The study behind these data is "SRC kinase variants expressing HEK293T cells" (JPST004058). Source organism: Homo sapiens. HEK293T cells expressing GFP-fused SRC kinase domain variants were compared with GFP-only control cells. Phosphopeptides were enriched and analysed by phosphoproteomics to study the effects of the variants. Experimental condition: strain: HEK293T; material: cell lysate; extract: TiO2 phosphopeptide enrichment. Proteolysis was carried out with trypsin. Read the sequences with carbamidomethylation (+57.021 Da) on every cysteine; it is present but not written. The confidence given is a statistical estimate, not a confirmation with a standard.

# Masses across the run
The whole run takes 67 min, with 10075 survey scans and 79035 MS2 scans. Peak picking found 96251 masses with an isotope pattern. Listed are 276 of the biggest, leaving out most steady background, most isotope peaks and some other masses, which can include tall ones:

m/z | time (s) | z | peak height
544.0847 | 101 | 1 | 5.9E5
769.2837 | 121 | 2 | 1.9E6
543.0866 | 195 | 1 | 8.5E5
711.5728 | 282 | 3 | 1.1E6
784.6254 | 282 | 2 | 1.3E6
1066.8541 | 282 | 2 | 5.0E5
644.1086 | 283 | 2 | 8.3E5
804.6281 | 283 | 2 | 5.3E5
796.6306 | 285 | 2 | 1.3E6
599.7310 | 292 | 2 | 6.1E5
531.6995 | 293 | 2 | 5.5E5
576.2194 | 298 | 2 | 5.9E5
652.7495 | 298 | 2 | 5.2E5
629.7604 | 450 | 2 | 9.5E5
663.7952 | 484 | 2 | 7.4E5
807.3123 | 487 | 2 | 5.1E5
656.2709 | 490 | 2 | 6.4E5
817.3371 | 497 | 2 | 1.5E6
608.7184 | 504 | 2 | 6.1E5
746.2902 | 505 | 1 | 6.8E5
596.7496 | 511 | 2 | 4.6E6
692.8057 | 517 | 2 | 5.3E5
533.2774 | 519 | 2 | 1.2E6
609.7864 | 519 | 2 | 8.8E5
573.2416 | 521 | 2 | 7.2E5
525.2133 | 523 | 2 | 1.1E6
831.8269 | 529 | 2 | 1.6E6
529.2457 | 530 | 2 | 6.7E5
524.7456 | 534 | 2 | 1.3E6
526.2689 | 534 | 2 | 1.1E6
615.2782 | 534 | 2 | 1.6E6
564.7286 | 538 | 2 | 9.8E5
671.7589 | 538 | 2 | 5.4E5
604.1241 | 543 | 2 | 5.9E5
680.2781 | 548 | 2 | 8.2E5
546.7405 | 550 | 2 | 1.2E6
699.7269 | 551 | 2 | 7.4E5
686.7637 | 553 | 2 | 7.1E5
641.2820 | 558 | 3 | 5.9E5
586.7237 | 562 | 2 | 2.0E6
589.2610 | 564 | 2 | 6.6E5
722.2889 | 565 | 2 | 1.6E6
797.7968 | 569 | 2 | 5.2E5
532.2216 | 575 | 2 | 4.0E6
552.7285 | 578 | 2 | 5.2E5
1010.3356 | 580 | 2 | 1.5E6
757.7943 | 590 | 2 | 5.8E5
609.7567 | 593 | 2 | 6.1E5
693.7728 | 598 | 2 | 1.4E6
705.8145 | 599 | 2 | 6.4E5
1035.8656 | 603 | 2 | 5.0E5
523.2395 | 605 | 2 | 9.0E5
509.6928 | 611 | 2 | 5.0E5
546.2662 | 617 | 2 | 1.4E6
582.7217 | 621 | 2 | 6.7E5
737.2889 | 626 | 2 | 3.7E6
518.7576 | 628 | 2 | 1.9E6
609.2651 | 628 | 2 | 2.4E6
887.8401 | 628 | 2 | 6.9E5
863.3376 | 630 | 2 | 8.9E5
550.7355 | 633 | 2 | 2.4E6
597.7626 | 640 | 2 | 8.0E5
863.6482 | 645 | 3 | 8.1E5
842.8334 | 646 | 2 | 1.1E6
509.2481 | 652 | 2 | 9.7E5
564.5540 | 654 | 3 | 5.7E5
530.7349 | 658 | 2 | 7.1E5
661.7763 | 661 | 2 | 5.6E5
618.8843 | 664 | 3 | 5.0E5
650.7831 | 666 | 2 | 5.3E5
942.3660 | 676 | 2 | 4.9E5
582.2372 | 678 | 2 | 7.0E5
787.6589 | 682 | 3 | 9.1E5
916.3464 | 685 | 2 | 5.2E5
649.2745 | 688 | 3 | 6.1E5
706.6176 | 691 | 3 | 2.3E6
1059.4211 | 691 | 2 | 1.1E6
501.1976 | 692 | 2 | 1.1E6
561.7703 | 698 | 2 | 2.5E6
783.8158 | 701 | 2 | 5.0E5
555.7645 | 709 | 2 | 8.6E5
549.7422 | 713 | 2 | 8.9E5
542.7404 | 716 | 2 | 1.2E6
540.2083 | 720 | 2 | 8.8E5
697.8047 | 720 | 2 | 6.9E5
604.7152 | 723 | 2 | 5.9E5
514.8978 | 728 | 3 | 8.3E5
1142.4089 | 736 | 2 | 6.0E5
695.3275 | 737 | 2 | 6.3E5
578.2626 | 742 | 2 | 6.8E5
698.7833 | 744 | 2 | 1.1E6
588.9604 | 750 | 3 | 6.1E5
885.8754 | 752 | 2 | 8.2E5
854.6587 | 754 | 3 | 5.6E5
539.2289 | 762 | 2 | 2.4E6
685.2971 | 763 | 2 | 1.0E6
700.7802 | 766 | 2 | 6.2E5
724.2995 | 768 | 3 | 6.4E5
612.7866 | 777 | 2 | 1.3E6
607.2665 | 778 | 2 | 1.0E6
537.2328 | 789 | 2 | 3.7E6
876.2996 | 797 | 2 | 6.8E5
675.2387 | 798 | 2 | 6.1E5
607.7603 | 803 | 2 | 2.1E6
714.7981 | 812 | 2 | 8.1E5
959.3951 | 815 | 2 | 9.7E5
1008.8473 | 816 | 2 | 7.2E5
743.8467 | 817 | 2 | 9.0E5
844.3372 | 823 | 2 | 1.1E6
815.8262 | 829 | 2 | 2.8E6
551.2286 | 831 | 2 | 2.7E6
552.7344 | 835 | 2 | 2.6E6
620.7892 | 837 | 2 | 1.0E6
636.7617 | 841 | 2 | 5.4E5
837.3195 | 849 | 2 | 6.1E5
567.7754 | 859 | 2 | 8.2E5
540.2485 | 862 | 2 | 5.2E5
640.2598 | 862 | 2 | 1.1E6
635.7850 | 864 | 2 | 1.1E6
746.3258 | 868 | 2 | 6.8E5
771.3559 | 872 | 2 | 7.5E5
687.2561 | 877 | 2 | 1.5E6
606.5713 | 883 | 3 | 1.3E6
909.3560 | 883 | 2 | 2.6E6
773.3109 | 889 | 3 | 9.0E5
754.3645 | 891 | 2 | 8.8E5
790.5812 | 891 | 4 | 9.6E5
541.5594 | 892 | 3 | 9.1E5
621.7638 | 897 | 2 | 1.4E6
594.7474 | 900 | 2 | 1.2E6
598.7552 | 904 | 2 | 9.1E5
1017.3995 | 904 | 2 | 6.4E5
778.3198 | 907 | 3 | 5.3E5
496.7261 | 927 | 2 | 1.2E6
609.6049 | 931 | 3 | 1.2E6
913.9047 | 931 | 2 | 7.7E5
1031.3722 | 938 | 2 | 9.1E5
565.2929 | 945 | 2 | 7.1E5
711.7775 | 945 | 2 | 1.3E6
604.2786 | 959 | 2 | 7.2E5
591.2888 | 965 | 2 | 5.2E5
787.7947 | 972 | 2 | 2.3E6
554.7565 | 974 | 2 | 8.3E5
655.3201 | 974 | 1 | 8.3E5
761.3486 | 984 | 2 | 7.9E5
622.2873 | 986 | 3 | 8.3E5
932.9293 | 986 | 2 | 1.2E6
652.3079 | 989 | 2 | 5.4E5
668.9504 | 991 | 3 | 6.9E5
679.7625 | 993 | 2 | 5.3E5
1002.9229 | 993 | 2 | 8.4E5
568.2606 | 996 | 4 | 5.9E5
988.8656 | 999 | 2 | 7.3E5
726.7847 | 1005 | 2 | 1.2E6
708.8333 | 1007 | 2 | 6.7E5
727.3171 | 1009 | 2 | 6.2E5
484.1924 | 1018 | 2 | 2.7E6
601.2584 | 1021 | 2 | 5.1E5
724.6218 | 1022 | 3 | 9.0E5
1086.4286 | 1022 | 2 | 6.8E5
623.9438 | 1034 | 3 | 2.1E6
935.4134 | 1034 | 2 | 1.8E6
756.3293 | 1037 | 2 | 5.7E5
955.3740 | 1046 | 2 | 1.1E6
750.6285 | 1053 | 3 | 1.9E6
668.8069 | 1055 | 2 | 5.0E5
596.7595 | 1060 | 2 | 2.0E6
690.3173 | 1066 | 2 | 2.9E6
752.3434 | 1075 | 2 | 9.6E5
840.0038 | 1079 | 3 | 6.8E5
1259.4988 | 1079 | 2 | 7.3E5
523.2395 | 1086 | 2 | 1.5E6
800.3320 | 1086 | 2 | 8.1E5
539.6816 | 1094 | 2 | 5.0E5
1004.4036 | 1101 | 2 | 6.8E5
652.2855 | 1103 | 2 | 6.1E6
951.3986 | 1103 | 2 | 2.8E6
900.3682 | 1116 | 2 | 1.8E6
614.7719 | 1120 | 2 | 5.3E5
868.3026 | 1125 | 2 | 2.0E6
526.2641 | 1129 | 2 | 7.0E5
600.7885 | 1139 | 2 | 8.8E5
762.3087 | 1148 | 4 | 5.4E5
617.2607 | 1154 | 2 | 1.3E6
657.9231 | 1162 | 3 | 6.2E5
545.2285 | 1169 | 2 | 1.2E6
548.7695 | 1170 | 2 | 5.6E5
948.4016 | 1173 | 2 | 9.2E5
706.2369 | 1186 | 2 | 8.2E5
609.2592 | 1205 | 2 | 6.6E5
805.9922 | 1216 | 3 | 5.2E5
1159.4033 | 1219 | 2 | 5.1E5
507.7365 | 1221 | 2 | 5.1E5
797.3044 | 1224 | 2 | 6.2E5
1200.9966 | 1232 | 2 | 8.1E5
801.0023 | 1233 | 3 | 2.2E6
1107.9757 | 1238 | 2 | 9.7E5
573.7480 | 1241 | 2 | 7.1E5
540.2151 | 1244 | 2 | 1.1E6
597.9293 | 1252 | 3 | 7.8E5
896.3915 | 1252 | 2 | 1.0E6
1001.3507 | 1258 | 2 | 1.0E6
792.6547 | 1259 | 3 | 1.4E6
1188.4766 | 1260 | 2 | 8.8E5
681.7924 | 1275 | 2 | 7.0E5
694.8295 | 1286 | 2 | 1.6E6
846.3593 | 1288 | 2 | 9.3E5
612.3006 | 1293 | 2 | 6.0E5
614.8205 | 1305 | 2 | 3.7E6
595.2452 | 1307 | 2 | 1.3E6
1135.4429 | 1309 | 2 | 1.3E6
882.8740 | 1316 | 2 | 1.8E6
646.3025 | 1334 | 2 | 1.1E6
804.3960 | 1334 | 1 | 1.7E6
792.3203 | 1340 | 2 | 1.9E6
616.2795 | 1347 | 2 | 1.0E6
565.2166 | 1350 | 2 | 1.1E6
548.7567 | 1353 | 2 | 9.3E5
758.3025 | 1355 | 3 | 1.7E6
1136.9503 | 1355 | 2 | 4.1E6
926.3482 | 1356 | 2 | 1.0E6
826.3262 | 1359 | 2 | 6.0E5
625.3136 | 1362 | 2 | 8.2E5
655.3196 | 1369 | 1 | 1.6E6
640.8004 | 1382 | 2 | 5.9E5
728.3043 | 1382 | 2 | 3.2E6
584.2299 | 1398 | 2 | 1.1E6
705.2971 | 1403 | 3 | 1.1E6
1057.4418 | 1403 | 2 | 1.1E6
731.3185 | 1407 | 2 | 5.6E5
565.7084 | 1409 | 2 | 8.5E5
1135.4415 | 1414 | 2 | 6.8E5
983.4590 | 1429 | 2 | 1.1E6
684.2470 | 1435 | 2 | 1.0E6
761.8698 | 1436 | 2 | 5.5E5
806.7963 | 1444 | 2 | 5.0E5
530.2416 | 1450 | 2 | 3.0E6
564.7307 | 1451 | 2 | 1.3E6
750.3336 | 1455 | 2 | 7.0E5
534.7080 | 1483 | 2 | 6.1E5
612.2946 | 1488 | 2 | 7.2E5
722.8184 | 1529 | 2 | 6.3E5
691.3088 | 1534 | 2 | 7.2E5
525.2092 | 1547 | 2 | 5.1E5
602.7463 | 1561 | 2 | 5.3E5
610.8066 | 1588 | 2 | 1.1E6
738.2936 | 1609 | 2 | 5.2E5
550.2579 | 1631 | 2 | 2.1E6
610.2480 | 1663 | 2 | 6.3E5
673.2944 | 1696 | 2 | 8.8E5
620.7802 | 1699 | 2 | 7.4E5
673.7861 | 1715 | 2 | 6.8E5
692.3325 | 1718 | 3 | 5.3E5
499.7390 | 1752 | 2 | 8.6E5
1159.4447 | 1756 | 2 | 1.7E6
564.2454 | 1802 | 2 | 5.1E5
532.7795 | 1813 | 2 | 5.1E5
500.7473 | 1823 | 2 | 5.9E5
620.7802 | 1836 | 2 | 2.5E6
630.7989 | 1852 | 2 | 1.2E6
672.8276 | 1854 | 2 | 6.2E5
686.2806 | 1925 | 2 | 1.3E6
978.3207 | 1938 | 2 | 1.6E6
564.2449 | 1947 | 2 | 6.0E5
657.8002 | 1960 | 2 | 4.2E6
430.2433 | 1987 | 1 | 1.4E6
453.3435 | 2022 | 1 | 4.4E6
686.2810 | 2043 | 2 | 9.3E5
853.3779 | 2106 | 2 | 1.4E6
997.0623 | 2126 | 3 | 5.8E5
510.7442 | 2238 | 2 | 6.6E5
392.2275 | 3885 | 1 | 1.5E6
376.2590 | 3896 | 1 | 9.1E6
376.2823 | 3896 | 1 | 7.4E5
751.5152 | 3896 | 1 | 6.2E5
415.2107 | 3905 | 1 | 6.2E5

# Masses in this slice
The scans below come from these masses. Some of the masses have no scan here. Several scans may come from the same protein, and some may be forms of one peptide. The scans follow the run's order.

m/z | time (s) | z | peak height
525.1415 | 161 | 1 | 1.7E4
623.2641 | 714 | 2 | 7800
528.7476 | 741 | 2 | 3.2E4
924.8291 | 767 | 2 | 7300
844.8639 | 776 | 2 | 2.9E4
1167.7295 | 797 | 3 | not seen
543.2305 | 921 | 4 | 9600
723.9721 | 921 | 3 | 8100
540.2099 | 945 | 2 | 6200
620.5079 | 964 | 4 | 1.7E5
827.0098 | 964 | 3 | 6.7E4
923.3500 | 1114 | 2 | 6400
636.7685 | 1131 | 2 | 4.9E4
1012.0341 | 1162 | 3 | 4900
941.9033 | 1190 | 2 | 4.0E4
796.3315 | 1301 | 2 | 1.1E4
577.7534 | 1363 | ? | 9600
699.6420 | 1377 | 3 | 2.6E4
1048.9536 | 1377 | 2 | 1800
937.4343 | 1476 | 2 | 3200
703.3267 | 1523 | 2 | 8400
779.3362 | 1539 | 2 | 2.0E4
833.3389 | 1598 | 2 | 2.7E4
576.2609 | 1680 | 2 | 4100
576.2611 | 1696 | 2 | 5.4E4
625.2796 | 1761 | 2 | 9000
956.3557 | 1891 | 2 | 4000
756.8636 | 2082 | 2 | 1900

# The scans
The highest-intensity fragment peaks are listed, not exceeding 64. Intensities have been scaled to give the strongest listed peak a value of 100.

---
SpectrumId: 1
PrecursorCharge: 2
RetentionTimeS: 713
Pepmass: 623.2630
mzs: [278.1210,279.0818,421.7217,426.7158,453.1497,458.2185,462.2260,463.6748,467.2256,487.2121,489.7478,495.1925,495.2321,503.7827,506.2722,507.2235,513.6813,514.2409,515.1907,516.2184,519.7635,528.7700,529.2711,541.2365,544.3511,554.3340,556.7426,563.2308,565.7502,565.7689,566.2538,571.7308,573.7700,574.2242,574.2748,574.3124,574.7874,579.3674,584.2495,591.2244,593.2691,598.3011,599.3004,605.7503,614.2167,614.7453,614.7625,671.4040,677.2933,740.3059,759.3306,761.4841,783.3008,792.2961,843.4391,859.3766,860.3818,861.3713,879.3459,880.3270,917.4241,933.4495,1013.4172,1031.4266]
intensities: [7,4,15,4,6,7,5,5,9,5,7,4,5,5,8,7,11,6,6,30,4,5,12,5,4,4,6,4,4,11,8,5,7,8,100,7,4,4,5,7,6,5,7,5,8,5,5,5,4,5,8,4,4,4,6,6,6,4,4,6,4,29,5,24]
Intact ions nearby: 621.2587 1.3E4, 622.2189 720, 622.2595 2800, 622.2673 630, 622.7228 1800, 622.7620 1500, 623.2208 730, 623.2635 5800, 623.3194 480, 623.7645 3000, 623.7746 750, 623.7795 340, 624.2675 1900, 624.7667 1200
Fragment ions:
* 598.30 = y5
* 859.38 = y7
* 1031.43 = y9
* 516.22 = y9++
* 565.75 = y10++
* 933.45 = y9-H3PO4
* 1013.42 = y9-H2O
* 467.23 = y9-H3PO4++
* 556.74 = y10-H2O++
* 574.27 = parent-H3PO4++
* 614.75 = parent-NH3++
* 860.38 = y7 isotope
Candidate peptides:
- DVGDTCS(+79.97)VGKK, probability 85%
- DVGDT(+79.97)CSVGKK, probability 5%
The peaks do not settle the modification site.

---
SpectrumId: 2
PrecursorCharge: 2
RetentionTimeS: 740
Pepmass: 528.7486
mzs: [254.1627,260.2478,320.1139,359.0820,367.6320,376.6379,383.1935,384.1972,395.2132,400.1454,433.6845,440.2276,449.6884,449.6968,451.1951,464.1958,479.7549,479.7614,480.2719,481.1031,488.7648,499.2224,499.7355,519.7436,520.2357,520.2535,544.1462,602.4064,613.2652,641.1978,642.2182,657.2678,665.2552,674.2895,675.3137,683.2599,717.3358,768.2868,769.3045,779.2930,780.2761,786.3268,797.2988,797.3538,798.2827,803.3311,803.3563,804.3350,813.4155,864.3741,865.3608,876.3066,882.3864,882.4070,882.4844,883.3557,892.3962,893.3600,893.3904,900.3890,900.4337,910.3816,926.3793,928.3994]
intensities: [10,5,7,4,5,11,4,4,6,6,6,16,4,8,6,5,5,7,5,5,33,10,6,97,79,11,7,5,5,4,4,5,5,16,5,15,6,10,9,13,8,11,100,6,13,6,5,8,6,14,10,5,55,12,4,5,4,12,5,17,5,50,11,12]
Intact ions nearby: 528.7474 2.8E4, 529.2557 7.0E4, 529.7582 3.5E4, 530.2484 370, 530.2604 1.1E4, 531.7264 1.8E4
Fragment ions:
* 674.29 = y5
* 803.33 = y6
* 900.39 = y7
* 254.16 = b2
* 440.23 = b4
* 683.26 = b5
* 797.30 = b6
* 910.38 = b7
* 657.27 = y5-NH3
* 882.39 = y7-H2O
* 883.36 = y7-NH3
* 665.26 = b5-H2O
* 779.29 = b6-H2O
* 780.28 = b6-NH3
* 893.36 = b7-NH3
* 769.30 = a6
* 479.76 = parent-H3PO4++
* 519.74 = parent-H2O++
* 520.24 = parent-NH3++
* 544.15 = internal EGY(+79.97)N
* 641.20 = internal PEGY(+79.97)N
Candidate peptides:
- RPEGY(+79.97)NLK, probability 99%

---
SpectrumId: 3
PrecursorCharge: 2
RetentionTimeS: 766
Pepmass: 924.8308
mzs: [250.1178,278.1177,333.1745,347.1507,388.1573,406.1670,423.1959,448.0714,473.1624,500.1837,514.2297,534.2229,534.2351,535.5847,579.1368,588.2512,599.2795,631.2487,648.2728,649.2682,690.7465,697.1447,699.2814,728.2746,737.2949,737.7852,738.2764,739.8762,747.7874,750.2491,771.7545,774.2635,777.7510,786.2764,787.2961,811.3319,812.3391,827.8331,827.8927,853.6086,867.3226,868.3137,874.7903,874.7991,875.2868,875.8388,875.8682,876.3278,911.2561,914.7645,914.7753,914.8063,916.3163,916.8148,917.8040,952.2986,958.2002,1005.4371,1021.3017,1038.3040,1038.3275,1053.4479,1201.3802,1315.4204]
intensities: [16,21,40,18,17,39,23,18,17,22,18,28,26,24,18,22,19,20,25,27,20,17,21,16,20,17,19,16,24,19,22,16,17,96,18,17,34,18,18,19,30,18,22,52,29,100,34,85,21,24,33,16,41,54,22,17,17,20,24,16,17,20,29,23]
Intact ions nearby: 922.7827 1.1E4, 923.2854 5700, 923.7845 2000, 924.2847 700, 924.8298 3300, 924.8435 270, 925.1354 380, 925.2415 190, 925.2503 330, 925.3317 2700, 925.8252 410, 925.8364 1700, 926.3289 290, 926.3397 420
Fragment ions:
* 333.17 = y3
* 500.18 = y4
* 1038.33 = y8
* 1201.38 = y9
* 1315.42 = y10
* 786.28 = y12++
* 278.12 = b2
* 406.17 = b3
* 534.24 = b4
* 648.27 = b5
* 811.33 = b6
* 1053.45 = b8
* 1021.30 = y8-NH3
* 737.29 = y12-H3PO4++
* 777.75 = y12-NH3++
* 388.16 = b3-H2O
* 631.25 = b5-NH3
* 250.12 = a2
* 875.84 = parent-H3PO4++
* 916.32 = parent-NH3++
* 916.81 = parent-NH3++ isotope
Candidate peptides:
- NYQQNYQNS(+79.97)ES(+79.97)GEK, probability 98%

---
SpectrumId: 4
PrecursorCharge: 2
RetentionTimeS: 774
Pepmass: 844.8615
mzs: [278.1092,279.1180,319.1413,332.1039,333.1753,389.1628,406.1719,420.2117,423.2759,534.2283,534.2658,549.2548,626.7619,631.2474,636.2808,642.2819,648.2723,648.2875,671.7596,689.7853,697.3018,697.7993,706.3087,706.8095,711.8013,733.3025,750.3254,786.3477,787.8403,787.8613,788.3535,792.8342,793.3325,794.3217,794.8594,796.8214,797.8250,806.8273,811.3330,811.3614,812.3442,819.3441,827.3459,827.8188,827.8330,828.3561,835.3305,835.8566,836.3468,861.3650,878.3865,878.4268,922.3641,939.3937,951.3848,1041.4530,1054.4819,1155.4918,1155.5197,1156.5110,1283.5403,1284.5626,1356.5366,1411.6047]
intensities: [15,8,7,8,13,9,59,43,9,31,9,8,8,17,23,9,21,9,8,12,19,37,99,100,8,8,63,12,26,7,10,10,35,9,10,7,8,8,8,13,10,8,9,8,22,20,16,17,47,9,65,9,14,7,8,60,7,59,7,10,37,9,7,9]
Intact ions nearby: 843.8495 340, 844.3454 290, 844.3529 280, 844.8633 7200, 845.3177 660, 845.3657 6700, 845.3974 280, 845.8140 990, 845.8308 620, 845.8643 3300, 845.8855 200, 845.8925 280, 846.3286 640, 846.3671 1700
Compared with scan 3, the neutral mass is about 159.94 Da lighter. Shared peaks include that scan's b2, b3, b4, b5, b6 and y3. Moved by the same mass, divided by the ion's charge: scan 3's y8 to 878.39, y9 to 1041.45, y10 to 1155.49, y12++ to 706.31.
Fragment ions:
* 333.18 = y3
* 420.21 = y4
* 549.25 = y5
* 636.28 = y6
* 750.33 = y7
* 878.39 = y8
* 1041.45 = y9
* 1155.49 = y10
* 1283.54 = y11
* 642.28 = y11++
* 1411.60 = y12
* 706.31 = y12++
* 787.84 = y13++
* 278.11 = b2
* 406.17 = b3
* 534.23 = b4
* 648.27 = b5
* 811.33 = b6
* 939.39 = b7
* 1356.54 = b11
* 733.30 = y7-NH3
* 861.37 = y8-NH3
* 697.30 = y12-H2O++
* 697.80 = y12-NH3++
* 631.25 = b5-NH3
* 793.33 = b6-H2O
* 794.32 = b6-NH3
* 922.36 = b7-NH3
* 835.86 = parent-H2O++
* 836.35 = parent-NH3++
* 706.81 = y12++ isotope
Candidate peptides:
- NYQQNYQNSESGEK, probability 99%

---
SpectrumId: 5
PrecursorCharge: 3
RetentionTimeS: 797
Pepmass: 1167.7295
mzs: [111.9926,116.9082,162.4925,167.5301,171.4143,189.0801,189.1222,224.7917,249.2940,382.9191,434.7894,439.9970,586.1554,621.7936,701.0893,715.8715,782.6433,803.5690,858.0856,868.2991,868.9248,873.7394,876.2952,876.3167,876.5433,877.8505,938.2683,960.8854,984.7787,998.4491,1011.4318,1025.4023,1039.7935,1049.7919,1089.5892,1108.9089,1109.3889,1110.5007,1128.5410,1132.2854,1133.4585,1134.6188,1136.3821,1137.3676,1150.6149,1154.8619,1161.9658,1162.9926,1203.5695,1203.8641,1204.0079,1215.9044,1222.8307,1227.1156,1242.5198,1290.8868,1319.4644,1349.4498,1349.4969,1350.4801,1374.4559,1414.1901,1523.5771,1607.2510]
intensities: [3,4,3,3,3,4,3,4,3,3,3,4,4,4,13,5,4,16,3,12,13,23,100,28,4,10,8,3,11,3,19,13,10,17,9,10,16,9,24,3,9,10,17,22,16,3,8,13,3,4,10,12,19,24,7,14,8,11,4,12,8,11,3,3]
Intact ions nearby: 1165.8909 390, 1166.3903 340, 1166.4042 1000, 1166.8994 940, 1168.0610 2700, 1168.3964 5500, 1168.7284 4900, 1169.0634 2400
Fragment ions: no assignments
Candidate peptides: not identified

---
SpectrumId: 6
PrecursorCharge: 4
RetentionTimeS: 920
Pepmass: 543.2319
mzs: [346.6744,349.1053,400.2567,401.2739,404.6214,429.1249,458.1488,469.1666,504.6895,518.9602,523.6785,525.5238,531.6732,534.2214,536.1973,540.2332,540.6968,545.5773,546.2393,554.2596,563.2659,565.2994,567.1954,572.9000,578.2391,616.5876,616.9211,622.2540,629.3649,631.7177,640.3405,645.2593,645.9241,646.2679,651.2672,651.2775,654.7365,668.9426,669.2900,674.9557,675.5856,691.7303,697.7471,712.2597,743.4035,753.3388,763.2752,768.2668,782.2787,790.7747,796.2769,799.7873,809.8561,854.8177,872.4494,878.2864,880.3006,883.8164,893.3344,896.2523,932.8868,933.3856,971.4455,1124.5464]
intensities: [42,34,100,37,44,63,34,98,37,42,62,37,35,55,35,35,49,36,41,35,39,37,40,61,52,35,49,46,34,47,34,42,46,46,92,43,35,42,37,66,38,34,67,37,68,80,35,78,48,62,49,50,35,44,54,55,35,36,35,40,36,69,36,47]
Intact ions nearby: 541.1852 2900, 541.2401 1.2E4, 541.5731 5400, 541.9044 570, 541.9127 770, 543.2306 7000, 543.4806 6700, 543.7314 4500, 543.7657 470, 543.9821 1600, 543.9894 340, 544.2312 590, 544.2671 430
Fragment ions:
* 400.26 = y4
* 629.36 = y7
* 743.40 = y8
* 872.45 = y9
* 1124.55 = y11
* 753.34 = y14++
* 545.58 = y15+++
* 932.89 = y17++
* 622.25 = y17+++
* 651.27 = y18+++
* 674.96 = y19+++
* 536.20 = b5
* 523.68 = b9++
* 799.79 = b14++
* 554.26 = y11-NH3++
* 790.77 = b14-H2O++
* 933.39 = y17++ isotope
Candidate peptides:
- FASDDEHDEHDENGATGPVK, probability 99%

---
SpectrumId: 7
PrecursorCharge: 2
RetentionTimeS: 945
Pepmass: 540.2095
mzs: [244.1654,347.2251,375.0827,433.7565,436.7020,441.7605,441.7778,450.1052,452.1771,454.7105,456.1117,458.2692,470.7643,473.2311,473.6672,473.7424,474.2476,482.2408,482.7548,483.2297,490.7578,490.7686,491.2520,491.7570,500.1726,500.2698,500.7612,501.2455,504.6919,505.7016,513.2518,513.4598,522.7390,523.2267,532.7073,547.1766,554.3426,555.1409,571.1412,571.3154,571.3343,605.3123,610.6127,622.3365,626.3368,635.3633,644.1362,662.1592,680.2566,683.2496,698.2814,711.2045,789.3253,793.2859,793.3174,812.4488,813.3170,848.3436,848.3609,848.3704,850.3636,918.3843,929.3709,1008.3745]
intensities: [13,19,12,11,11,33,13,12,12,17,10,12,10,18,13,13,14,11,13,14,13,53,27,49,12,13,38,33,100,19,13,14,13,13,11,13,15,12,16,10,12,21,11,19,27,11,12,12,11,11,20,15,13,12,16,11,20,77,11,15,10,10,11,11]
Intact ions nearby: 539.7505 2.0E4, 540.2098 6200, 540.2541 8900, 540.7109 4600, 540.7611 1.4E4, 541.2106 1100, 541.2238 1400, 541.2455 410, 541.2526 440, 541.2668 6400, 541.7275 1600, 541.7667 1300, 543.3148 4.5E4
Fragment ions:
* 347.23 = y3
* 605.31 = y5
* 848.34 = y6
* 1008.37 = y7
* 504.69 = y7++
Candidate peptides:
- ACY(+79.97)EESLK, probability 99%

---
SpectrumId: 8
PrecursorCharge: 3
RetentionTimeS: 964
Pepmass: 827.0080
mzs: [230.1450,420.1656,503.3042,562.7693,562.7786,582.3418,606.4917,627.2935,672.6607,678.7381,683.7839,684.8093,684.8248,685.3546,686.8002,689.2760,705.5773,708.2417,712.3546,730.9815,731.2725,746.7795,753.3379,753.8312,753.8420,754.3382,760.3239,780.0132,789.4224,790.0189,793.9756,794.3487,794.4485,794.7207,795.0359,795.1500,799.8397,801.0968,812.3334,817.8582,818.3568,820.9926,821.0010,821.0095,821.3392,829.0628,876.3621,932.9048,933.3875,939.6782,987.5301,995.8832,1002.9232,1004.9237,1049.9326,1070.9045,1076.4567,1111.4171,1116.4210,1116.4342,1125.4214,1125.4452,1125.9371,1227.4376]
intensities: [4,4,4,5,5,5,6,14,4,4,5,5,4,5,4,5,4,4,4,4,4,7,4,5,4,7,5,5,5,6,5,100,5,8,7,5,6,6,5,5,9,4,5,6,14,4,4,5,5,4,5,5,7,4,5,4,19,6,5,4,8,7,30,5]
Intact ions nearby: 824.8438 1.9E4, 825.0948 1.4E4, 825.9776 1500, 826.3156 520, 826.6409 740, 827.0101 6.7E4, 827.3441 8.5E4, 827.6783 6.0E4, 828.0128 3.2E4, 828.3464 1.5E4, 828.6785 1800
Fragment ions:
* 562.77 = y11++
* 627.29 = y12++
* 684.81 = y13++
* 753.34 = y14++
* 817.86 = y15++
* 1125.45 = y20++
* 1111.42 = b9
* 746.78 = b12++
* 1002.92 = y19-H3PO4++
* 1076.46 = y20-H3PO4++
* 1116.43 = y20-H2O++
* 794.35 = parent-H3PO4+++
* 821.00 = parent-H2O+++
* 821.34 = parent-NH3+++
* 753.84 = y14++ isotope
* 754.34 = y14++ 2nd isotope
Candidate peptides:
- TKFAS(+79.97)DDEHDEHDENGATGPVK, probability 90%

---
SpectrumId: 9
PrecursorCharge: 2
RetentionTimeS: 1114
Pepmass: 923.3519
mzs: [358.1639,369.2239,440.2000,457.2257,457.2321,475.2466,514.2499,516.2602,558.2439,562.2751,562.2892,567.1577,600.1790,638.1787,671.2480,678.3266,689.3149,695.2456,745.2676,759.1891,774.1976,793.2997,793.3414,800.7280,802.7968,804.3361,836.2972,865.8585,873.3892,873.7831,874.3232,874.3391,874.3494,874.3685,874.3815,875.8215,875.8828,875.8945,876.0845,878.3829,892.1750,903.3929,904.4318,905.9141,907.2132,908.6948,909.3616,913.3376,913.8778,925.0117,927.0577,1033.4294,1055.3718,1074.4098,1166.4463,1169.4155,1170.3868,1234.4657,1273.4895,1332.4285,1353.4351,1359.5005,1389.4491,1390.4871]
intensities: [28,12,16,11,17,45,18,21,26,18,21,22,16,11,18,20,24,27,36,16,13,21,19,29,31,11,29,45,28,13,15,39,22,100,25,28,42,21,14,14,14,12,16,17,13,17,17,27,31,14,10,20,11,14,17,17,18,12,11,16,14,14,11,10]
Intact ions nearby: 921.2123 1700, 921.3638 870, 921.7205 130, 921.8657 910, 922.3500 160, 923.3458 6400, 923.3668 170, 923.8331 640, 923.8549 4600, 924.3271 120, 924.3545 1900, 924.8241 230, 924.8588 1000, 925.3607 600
Fragment ions: no assignments
Candidate peptides: not identified

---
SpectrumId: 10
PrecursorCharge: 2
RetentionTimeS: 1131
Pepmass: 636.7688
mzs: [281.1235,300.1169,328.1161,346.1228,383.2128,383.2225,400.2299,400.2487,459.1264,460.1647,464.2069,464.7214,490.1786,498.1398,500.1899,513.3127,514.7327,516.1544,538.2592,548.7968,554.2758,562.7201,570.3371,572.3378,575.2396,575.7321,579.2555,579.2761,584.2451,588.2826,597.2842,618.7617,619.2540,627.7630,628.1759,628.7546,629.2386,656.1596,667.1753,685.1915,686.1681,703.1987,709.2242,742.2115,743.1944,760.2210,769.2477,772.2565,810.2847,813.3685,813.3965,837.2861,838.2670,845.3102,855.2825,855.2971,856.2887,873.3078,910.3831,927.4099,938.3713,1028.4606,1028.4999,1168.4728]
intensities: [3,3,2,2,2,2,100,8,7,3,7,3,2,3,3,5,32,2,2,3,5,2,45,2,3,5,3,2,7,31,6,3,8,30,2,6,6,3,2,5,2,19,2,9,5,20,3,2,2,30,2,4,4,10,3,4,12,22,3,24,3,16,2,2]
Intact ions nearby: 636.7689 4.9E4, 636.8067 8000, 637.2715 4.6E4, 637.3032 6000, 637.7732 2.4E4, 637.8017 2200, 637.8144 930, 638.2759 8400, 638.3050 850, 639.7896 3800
Fragment ions:
* 400.23 = y3
* 513.31 = y4
* 570.34 = y5
* 813.37 = y6
* 927.41 = y7
* 464.21 = y7++
* 1028.46 = y8
* 514.73 = y8++
* 579.26 = y9++
* 346.12 = b3
* 460.16 = b4
* 703.20 = b5
* 760.22 = b6
* 873.31 = b7
* 910.38 = y7-NH3
* 328.12 = b3-H2O
* 685.19 = b5-H2O
* 686.17 = b5-NH3
* 742.21 = b6-H2O
* 743.19 = b6-NH3
* 855.30 = b7-H2O
* 856.29 = b7-NH3
* 845.31 = a7
* 627.76 = parent-H2O++
* 459.13 = internal TNY(+79.97)
Candidate peptides:
- DETNY(+79.97)GIPQR, probability 99%

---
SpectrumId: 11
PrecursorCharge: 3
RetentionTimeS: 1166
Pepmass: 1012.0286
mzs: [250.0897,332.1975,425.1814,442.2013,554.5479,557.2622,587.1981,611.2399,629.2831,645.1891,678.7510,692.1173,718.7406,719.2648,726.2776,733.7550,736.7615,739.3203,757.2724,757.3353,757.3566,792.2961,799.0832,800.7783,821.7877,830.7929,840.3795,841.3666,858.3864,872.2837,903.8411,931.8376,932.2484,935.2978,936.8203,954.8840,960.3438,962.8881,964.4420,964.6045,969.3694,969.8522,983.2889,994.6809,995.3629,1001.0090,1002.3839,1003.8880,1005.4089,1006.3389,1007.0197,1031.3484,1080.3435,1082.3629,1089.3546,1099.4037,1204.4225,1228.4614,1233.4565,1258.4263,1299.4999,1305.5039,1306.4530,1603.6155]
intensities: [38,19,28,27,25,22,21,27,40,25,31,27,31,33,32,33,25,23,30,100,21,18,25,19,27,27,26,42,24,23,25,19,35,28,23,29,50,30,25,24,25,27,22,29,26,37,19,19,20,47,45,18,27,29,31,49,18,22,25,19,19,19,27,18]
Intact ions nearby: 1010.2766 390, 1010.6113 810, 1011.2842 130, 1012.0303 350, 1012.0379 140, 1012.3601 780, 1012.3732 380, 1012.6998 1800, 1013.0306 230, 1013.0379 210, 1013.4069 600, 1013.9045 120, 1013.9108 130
Fragment ions:
* 425.18 = y3
* 611.24 = y5
* 726.28 = y6
* 969.37 = y8
* 678.75 = y11++
* 800.78 = y13++
* 1031.35 = y17++
* 629.28 = b5
* 757.34 = b6
* 858.39 = b7
* 1305.50 = b11
* 936.82 = y15-NH3++
* 1080.34 = y18-NH3++
* 1258.43 = y21-H2O++
* 739.32 = b6-H2O
* 840.38 = b7-H2O
* 841.37 = b7-NH3
* 1006.34 = parent-NH3+++
Candidate peptides:
- EELEQQTDGDCEEDEEEENDGET(+79.97)PK, probability 90%

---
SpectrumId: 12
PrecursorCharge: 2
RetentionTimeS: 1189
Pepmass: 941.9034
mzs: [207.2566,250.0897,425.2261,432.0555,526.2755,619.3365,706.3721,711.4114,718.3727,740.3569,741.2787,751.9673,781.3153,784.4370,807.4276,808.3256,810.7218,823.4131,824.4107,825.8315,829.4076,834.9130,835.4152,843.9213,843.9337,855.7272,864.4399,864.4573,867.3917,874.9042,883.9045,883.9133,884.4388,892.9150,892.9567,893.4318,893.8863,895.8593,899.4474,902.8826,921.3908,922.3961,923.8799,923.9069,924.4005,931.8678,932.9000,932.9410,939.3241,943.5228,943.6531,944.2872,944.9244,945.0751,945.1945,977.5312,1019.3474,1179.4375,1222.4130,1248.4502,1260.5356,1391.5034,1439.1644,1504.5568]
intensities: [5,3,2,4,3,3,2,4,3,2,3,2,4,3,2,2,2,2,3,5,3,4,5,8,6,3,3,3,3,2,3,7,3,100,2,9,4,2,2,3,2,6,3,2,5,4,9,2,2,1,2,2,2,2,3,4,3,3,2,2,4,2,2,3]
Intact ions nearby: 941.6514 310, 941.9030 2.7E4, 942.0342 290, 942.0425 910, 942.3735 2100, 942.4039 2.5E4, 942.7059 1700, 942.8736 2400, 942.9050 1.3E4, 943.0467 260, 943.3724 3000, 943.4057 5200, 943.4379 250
Fragment ions:
* 619.34 = y6
* 706.37 = y7
* 807.43 = y8
* 864.44 = y9
* 977.53 = y10
* 1019.35 = b8
* 425.23 = b4-H3PO4
* 526.28 = b5-H3PO4
* 921.39 = b8-H3PO4
* 1391.50 = b13-NH3
* 1504.56 = b14-NH3
* 892.92 = parent-H3PO4++
* 932.90 = parent-H2O++
Candidate peptides:
- RAQS(+79.97)TDS(+79.97)LGTSGSLQSK, probability 65%
- RAQST(+79.97)DS(+79.97)LGTSGSLQSK, probability 15%
- RAQS(+79.97)T(+79.97)DSLGTSGSLQSK, probability 5%
The peaks do not settle the modification site.

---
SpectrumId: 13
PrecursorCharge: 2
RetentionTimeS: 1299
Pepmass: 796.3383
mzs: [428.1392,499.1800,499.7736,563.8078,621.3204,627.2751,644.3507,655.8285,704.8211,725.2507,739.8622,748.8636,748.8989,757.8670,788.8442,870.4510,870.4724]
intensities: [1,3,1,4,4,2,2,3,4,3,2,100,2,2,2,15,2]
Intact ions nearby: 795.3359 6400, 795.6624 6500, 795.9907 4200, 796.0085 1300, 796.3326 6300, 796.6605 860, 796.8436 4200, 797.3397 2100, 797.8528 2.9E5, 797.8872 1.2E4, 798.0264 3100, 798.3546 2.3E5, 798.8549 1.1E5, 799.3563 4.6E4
Fragment ions: no assignments
Candidate peptides:
- SAEDY(+79.97)NSSNALNVK, probability 25%
- SAEDYNS(+79.97)SNALNVK, probability 15%
- SAEDYNSS(+79.97)NALNVK, probability 15%
- S(+79.97)AEDYNSSNALNVK, probability 5%
The peaks do not settle the modification site.

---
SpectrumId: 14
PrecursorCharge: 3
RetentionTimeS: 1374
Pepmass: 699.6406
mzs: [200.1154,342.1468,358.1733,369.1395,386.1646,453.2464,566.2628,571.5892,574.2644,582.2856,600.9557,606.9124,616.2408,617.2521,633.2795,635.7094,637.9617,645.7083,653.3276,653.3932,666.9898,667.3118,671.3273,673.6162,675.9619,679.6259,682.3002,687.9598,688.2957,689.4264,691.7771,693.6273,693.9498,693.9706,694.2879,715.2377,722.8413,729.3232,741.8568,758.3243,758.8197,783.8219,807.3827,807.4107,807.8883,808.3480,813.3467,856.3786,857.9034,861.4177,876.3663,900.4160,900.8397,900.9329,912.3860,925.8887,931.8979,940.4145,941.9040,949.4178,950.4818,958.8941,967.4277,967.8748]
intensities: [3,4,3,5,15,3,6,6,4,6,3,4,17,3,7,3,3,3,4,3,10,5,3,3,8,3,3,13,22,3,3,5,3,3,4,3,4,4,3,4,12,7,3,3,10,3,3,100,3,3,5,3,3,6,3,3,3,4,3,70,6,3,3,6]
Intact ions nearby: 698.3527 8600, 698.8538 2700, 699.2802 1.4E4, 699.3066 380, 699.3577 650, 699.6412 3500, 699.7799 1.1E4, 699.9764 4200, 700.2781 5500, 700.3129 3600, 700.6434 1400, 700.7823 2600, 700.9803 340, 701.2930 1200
Fragment ions:
* 616.24 = y4
* 729.32 = y5
* 694.29 = y10++
* 758.32 = y12++
* 856.38 = y14++
* 949.42 = y16++
* 633.28 = y16+++
* 675.96 = y17+++
* 386.16 = b4
* 582.29 = b6
* 653.33 = b7
* 617.25 = y9-NH3++
* 807.38 = y14-H3PO4++
* 912.39 = y15-NH3++
* 900.42 = y16-H3PO4++
* 940.41 = y16-H2O++
* 369.14 = b4-NH3
* 358.17 = a4
* 666.99 = parent-H3PO4+++
* 693.63 = parent-H2O+++
* 693.97 = parent-NH3+++
Candidate peptides:
- AQGEPVAGHES(+79.97)PKIPY(+79.97)EK, probability 90%

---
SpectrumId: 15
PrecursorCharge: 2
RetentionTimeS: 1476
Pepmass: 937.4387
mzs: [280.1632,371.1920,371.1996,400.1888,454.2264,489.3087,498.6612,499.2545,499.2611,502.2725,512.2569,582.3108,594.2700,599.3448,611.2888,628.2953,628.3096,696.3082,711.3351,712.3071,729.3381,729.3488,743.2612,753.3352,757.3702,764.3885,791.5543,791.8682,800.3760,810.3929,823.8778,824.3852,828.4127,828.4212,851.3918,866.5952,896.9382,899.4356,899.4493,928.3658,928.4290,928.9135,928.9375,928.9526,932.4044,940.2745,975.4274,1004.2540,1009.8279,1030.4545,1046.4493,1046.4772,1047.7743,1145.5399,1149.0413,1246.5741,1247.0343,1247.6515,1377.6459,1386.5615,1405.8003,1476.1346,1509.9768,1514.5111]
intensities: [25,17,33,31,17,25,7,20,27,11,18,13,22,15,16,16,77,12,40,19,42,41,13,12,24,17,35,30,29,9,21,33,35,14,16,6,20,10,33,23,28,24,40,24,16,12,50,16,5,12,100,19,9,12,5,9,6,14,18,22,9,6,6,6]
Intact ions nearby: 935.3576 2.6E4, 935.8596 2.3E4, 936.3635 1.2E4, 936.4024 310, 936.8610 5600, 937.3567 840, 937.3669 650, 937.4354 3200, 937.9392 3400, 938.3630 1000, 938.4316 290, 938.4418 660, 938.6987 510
Fragment ions:
* 489.31 = y4
* 975.43 = y7
* 1046.45 = y8
* 1145.54 = y9
* 1246.57 = y10
* 371.19 = b4
* 499.25 = b5
* 628.30 = b6
* 729.34 = b7
* 828.41 = b8
* 899.45 = b9
* 599.34 = y5-H2O
* 711.34 = b7-H2O
* 712.31 = b7-NH3
* 810.39 = b8-H2O
* 928.43 = parent-H2O++
* 928.91 = parent-NH3++
* 928.94 = parent-H2O++ isotope
Candidate peptides:
- VEAAQETVADY(+79.97)QQTIK, probability 90%

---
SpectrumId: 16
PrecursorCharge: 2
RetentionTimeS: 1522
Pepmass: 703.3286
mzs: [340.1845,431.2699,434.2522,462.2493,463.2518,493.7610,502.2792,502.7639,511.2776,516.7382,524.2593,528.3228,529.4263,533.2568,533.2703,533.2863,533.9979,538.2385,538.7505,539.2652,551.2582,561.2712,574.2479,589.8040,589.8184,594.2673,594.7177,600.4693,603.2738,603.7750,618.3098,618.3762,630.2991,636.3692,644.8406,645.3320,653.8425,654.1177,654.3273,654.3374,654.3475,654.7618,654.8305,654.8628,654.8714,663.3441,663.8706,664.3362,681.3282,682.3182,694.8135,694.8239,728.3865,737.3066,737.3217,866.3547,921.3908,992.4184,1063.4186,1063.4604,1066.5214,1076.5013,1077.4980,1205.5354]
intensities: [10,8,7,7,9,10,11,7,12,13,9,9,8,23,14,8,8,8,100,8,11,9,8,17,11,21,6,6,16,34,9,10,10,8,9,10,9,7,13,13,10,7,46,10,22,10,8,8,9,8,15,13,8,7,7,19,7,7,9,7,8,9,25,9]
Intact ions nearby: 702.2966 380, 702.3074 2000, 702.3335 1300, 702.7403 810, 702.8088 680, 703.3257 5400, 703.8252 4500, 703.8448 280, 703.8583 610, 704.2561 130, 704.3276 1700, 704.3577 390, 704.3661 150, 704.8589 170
Fragment ions:
* 574.25 = y3
* 737.31 = y4
* 866.35 = y5
* 1076.50 = y7
* 538.75 = y7++
* 1205.54 = y8
* 603.27 = y8++
* 594.27 = y8-H2O++
* 654.34 = parent-H3PO4++
* 694.81 = parent-NH3++
* 340.18 = internal EPL
Candidate peptides:
- TVEPLEYY(+79.97)RR, probability 75%
- TVEPLEY(+79.97)YRR, probability 25%
The peaks do not settle the modification site.

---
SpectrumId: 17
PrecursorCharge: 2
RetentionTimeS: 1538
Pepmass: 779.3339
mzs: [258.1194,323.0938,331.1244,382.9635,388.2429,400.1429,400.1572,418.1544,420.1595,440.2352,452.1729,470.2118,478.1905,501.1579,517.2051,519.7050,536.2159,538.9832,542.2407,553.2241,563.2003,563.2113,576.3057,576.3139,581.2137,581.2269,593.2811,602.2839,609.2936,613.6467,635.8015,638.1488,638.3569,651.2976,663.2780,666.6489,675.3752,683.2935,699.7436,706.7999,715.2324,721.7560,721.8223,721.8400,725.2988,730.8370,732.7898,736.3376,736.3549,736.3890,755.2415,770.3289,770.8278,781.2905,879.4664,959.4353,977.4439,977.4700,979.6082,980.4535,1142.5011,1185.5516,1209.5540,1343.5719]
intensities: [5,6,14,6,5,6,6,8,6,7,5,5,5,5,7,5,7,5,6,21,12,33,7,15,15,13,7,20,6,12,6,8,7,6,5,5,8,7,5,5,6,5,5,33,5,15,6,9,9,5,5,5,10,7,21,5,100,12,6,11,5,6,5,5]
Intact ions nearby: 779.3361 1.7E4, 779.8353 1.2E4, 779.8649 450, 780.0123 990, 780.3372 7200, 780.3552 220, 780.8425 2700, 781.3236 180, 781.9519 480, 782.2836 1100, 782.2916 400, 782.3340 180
Fragment ions:
* 736.34 = y6
* 977.44 = y9
* 331.12 = b3
* 418.15 = b4
* 581.21 = b5
* 638.36 = y6-H3PO4
* 879.47 = y9-H3PO4
* 959.44 = y9-H2O
* 440.24 = y9-H3PO4++
* 663.28 = y12-NH3++
* 400.14 = b4-H2O
* 563.21 = b5-H2O
* 553.22 = a5
* 770.33 = parent-H2O++
Candidate peptides:
- SQDSYPGSPSLS(+79.97)PR, probability 70%
- SQDSYPGSPS(+79.97)LSPR, probability 15%
The peaks do not settle the modification site.

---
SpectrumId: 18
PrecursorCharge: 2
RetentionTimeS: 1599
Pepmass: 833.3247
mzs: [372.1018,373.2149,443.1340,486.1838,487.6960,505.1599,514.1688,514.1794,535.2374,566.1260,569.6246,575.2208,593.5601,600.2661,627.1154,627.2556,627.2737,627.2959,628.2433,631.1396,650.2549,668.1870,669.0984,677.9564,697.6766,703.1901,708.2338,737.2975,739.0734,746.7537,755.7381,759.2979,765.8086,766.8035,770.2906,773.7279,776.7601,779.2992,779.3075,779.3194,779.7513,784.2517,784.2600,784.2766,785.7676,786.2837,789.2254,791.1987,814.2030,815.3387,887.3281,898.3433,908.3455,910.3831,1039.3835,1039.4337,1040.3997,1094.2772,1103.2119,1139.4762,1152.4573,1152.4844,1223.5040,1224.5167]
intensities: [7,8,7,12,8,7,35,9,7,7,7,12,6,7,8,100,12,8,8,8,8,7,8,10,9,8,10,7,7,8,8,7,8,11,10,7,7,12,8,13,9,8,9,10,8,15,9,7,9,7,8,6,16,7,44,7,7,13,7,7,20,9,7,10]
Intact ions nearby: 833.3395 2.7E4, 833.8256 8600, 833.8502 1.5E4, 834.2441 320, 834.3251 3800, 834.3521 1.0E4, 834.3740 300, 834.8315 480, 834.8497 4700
Fragment ions:
* 535.24 = y5
* 650.25 = y6
* 779.31 = y7
* 908.35 = y8
* 1039.38 = y9
* 1152.48 = y10
* 1223.50 = y11
* 372.10 = b3
* 443.13 = b4
* 514.17 = b5
* 627.26 = b6
* 887.33 = b8
* 505.16 = internal MEED
* 1224.52 = y11 isotope
Candidate peptides:
- GAY(+79.97)AAIMEEDDEGSK, probability 99%

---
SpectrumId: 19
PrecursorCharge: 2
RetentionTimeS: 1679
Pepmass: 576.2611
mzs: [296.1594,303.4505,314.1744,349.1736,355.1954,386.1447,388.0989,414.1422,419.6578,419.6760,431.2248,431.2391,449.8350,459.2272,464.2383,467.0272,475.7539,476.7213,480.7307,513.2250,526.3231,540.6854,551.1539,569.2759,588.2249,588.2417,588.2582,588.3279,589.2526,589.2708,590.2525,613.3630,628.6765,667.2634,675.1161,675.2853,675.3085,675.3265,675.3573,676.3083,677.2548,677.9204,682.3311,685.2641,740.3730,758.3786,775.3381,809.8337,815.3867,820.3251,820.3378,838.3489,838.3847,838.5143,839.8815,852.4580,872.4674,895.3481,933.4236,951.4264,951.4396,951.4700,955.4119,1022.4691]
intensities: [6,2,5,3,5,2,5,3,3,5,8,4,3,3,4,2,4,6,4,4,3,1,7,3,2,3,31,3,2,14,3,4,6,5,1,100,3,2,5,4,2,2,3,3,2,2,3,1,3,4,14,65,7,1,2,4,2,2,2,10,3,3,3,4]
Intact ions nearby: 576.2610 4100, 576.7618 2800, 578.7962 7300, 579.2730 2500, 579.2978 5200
Fragment ions:
* 588.26 = y4
* 675.29 = y5
* 838.35 = y6
* 419.68 = y6++
* 951.44 = y7
* 1022.47 = y8
* 314.17 = b3
* 513.23 = y3-H2O
* 820.34 = y6-H2O
* 933.42 = y7-H2O
* 296.16 = b3-H2O
* 459.23 = b4-H2O
* 414.14 = internal GY(+79.97)I
* 551.15 = internal YSGY(+79.97)
Candidate peptides:
- EAIYSGY(+79.97)IR, probability 99%

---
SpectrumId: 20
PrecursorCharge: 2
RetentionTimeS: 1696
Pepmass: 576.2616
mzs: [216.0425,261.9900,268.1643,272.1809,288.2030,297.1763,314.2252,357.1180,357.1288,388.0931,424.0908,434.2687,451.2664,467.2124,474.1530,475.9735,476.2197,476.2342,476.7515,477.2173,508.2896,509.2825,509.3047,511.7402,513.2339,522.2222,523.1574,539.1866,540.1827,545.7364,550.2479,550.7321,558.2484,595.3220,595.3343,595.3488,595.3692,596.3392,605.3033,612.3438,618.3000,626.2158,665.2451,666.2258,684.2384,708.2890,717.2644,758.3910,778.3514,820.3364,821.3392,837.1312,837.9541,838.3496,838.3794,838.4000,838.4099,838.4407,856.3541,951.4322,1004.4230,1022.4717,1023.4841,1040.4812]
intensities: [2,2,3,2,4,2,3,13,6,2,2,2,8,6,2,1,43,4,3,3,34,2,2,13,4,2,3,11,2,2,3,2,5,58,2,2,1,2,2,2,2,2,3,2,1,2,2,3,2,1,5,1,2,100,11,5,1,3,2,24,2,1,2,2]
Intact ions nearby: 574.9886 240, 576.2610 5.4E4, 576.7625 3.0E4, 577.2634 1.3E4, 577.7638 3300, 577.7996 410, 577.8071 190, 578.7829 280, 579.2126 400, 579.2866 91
The same precursor as scan 19 and at about the same time. A modification may sit on another residue here, which would move the fragments between the two sites. Shared peaks include scan 19's y6, y7 and y8.
Fragment ions:
* 288.20 = y2
* 451.27 = y3
* 508.29 = y4
* 595.32 = y5
* 838.35 = y6
* 951.43 = y7
* 476.22 = y7++
* 1022.47 = y8
* 511.74 = y8++
* 820.34 = y6-H2O
* 467.21 = y7-H2O++
* 539.19 = b4-H2O
* 626.22 = b5-H2O
* 357.12 = internal IY(+79.97)
* 388.09 = internal Y(+79.97)SG
* 216.04 = Imm-Y(ph)
* 1023.48 = y8 isotope
Candidate peptides:
- EAIY(+79.97)SGYIR, probability 99%

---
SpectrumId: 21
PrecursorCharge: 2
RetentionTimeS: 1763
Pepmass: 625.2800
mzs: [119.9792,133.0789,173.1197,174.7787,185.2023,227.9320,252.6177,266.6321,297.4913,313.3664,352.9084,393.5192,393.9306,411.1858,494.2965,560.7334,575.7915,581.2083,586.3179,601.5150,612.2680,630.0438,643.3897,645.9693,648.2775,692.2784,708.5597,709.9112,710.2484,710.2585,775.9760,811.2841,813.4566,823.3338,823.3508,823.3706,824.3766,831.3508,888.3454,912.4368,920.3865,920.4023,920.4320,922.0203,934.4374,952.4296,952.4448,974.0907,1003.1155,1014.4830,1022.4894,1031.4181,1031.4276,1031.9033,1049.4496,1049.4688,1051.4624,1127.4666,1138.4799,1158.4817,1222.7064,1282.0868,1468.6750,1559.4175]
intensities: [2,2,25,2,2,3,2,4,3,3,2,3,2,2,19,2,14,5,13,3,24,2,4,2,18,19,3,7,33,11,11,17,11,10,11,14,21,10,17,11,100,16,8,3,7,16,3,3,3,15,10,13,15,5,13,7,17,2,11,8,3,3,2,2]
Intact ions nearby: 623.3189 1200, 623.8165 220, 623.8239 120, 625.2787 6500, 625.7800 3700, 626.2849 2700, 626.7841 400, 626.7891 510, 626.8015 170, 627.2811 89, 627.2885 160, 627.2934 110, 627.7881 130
Fragment ions:
* 581.21 = y3
* 710.25 = y4
* 823.33 = y5
* 920.39 = y6
* 1031.43 = y7-H2O
Candidate peptides:
- TVEPLEY(+79.97)YR, probability 55%
- TVEPLEYY(+79.97)R, probability 45%
The peaks do not settle the modification site.

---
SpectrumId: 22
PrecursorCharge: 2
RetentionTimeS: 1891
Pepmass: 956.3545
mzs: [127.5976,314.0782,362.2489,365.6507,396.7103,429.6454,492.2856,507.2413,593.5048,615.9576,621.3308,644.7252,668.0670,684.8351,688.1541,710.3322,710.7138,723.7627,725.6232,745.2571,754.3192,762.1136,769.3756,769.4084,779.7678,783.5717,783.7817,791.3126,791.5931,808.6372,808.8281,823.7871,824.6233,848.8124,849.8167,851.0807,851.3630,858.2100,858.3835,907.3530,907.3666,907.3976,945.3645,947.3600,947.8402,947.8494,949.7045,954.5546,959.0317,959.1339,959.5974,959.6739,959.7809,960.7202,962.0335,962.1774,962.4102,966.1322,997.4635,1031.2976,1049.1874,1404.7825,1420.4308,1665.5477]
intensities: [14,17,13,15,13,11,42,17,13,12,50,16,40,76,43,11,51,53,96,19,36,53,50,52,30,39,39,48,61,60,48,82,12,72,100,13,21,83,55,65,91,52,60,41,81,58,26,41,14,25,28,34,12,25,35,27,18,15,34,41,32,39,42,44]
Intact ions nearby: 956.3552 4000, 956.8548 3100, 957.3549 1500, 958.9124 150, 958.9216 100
Fragment ions:
* 492.29 = y4
* 621.33 = y5
* 997.46 = y8
* 808.83 = y14++
* 858.21 = b7
* 1420.43 = b12
* 710.71 = b12++
* 783.78 = b14-H3PO4++
* 823.79 = b14-H2O++
* 907.37 = parent-H3PO4++
* 947.36 = parent-H2O++
* 947.84 = parent-NH3++
Candidate peptides:
- S(+79.97)QHS(+79.97)SGNGNDFEMITK, probability 35%
- SQHS(+79.97)S(+79.97)GNGNDFEMITK, probability 25%
- S(+79.97)QHSS(+79.97)GNGNDFEMITK, probability 25%
The peaks do not settle the modification site.

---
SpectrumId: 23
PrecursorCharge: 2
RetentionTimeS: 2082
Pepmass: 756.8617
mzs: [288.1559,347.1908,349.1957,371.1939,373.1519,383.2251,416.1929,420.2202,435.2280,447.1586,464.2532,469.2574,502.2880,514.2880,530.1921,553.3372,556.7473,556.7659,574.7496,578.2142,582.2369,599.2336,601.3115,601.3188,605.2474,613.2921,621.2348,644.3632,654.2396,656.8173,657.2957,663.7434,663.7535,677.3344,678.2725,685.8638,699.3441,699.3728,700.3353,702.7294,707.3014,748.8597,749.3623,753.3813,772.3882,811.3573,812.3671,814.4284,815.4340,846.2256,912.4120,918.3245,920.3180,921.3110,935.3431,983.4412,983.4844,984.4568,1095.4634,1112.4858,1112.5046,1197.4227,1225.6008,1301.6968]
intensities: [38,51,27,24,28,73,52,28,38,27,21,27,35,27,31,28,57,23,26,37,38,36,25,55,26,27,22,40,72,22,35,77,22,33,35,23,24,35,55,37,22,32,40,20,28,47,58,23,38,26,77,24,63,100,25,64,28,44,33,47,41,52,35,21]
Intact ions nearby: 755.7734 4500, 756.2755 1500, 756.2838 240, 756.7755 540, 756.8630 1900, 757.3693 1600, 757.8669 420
Fragment ions:
* 347.19 = y3
* 644.36 = y6
* 811.36 = y7
* 912.41 = y8
* 983.44 = y9
* 1112.49 = y10
* 556.75 = y10++
* 613.29 = y11++
* 656.82 = y12++
* 288.16 = b3
* 601.32 = b6
* 814.43 = y8-H3PO4
* 1095.46 = y10-NH3
* 383.23 = b4-H2O
Candidate peptides:
- SLSLEATS(+79.97)PLSAEK, probability 98%

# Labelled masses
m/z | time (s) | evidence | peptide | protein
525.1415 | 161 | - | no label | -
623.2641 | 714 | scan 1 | DVGDTCS(+79.97)VGKK (site uncertain) | KNOP1
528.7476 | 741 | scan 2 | RPEGY(+79.97)NLK | PPP2R2A (or a close relative)
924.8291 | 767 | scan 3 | NYQQNYQNS(+79.97)ES(+79.97)GEK | YBX1
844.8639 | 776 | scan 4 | NYQQNYQNSESGEK | YBX1
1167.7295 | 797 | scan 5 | no label | -
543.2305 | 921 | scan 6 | FASDDEHDEHDENGATGPVK | SSB
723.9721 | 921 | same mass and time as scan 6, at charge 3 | FASDDEHDEHDENGATGPVK | SSB
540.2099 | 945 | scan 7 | ACY(+79.97)EESLK | NCOR2
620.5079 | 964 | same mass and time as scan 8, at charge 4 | TKFAS(+79.97)DDEHDEHDENGATGPVK | SSB
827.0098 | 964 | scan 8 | TKFAS(+79.97)DDEHDEHDENGATGPVK | SSB
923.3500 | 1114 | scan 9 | no label | -
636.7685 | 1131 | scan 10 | DETNY(+79.97)GIPQR | RACK1
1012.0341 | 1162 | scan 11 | EELEQQTDGDCEEDEEEENDGET(+79.97)PK | SEC62
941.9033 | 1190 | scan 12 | RAQS(+79.97)TDS(+79.97)LGTSGSLQSK (site uncertain) | RABEP1
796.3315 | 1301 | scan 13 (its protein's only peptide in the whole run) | SAEDY(+79.97)NSSNALNVK (only a guess) | PAK1, if the peptide is right (rests on one peptide)
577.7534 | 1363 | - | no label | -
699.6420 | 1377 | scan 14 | AQGEPVAGHES(+79.97)PKIPY(+79.97)EK | SEC31A
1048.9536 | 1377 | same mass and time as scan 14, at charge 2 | AQGEPVAGHES(+79.97)PKIPY(+79.97)EK | SEC31A
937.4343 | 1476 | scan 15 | VEAAQETVADY(+79.97)QQTIK | DCTN1
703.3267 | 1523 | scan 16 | TVEPLEYY(+79.97)RR (site uncertain) | EXOSC8
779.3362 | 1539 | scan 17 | SQDSYPGSPSLS(+79.97)PR (site uncertain) | RANBP10
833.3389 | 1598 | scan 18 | GAY(+79.97)AAIMEEDDEGSK | CHD8
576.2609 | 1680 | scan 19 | EAIYSGY(+79.97)IR | SMCHD1
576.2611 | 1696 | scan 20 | EAIY(+79.97)SGYIR | SMCHD1
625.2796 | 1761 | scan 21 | TVEPLEY(+79.97)YR (site uncertain) | EXOSC8
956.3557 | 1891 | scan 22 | S(+79.97)QHS(+79.97)SGNGNDFEMITK (site uncertain) | SEC62
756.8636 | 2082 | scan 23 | SLSLEATS(+79.97)PLSAEK | PALB2

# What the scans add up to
- Scans 6 and 8: 2 peptides of Lupus La protein (SSB, P05455). These scans cover residues 362-383 of its 408 residues.
- Scans 11 and 22: 2 peptides of Translocation protein SEC62 (SEC62, Q99442). These scans cover residues 353-393 of its 399 residues.
- Scans 16 and 21: 2 peptides of Exosome complex component RRP43 (EXOSC8, Q96B26). These scans cover residues 7-16 of its 276 residues.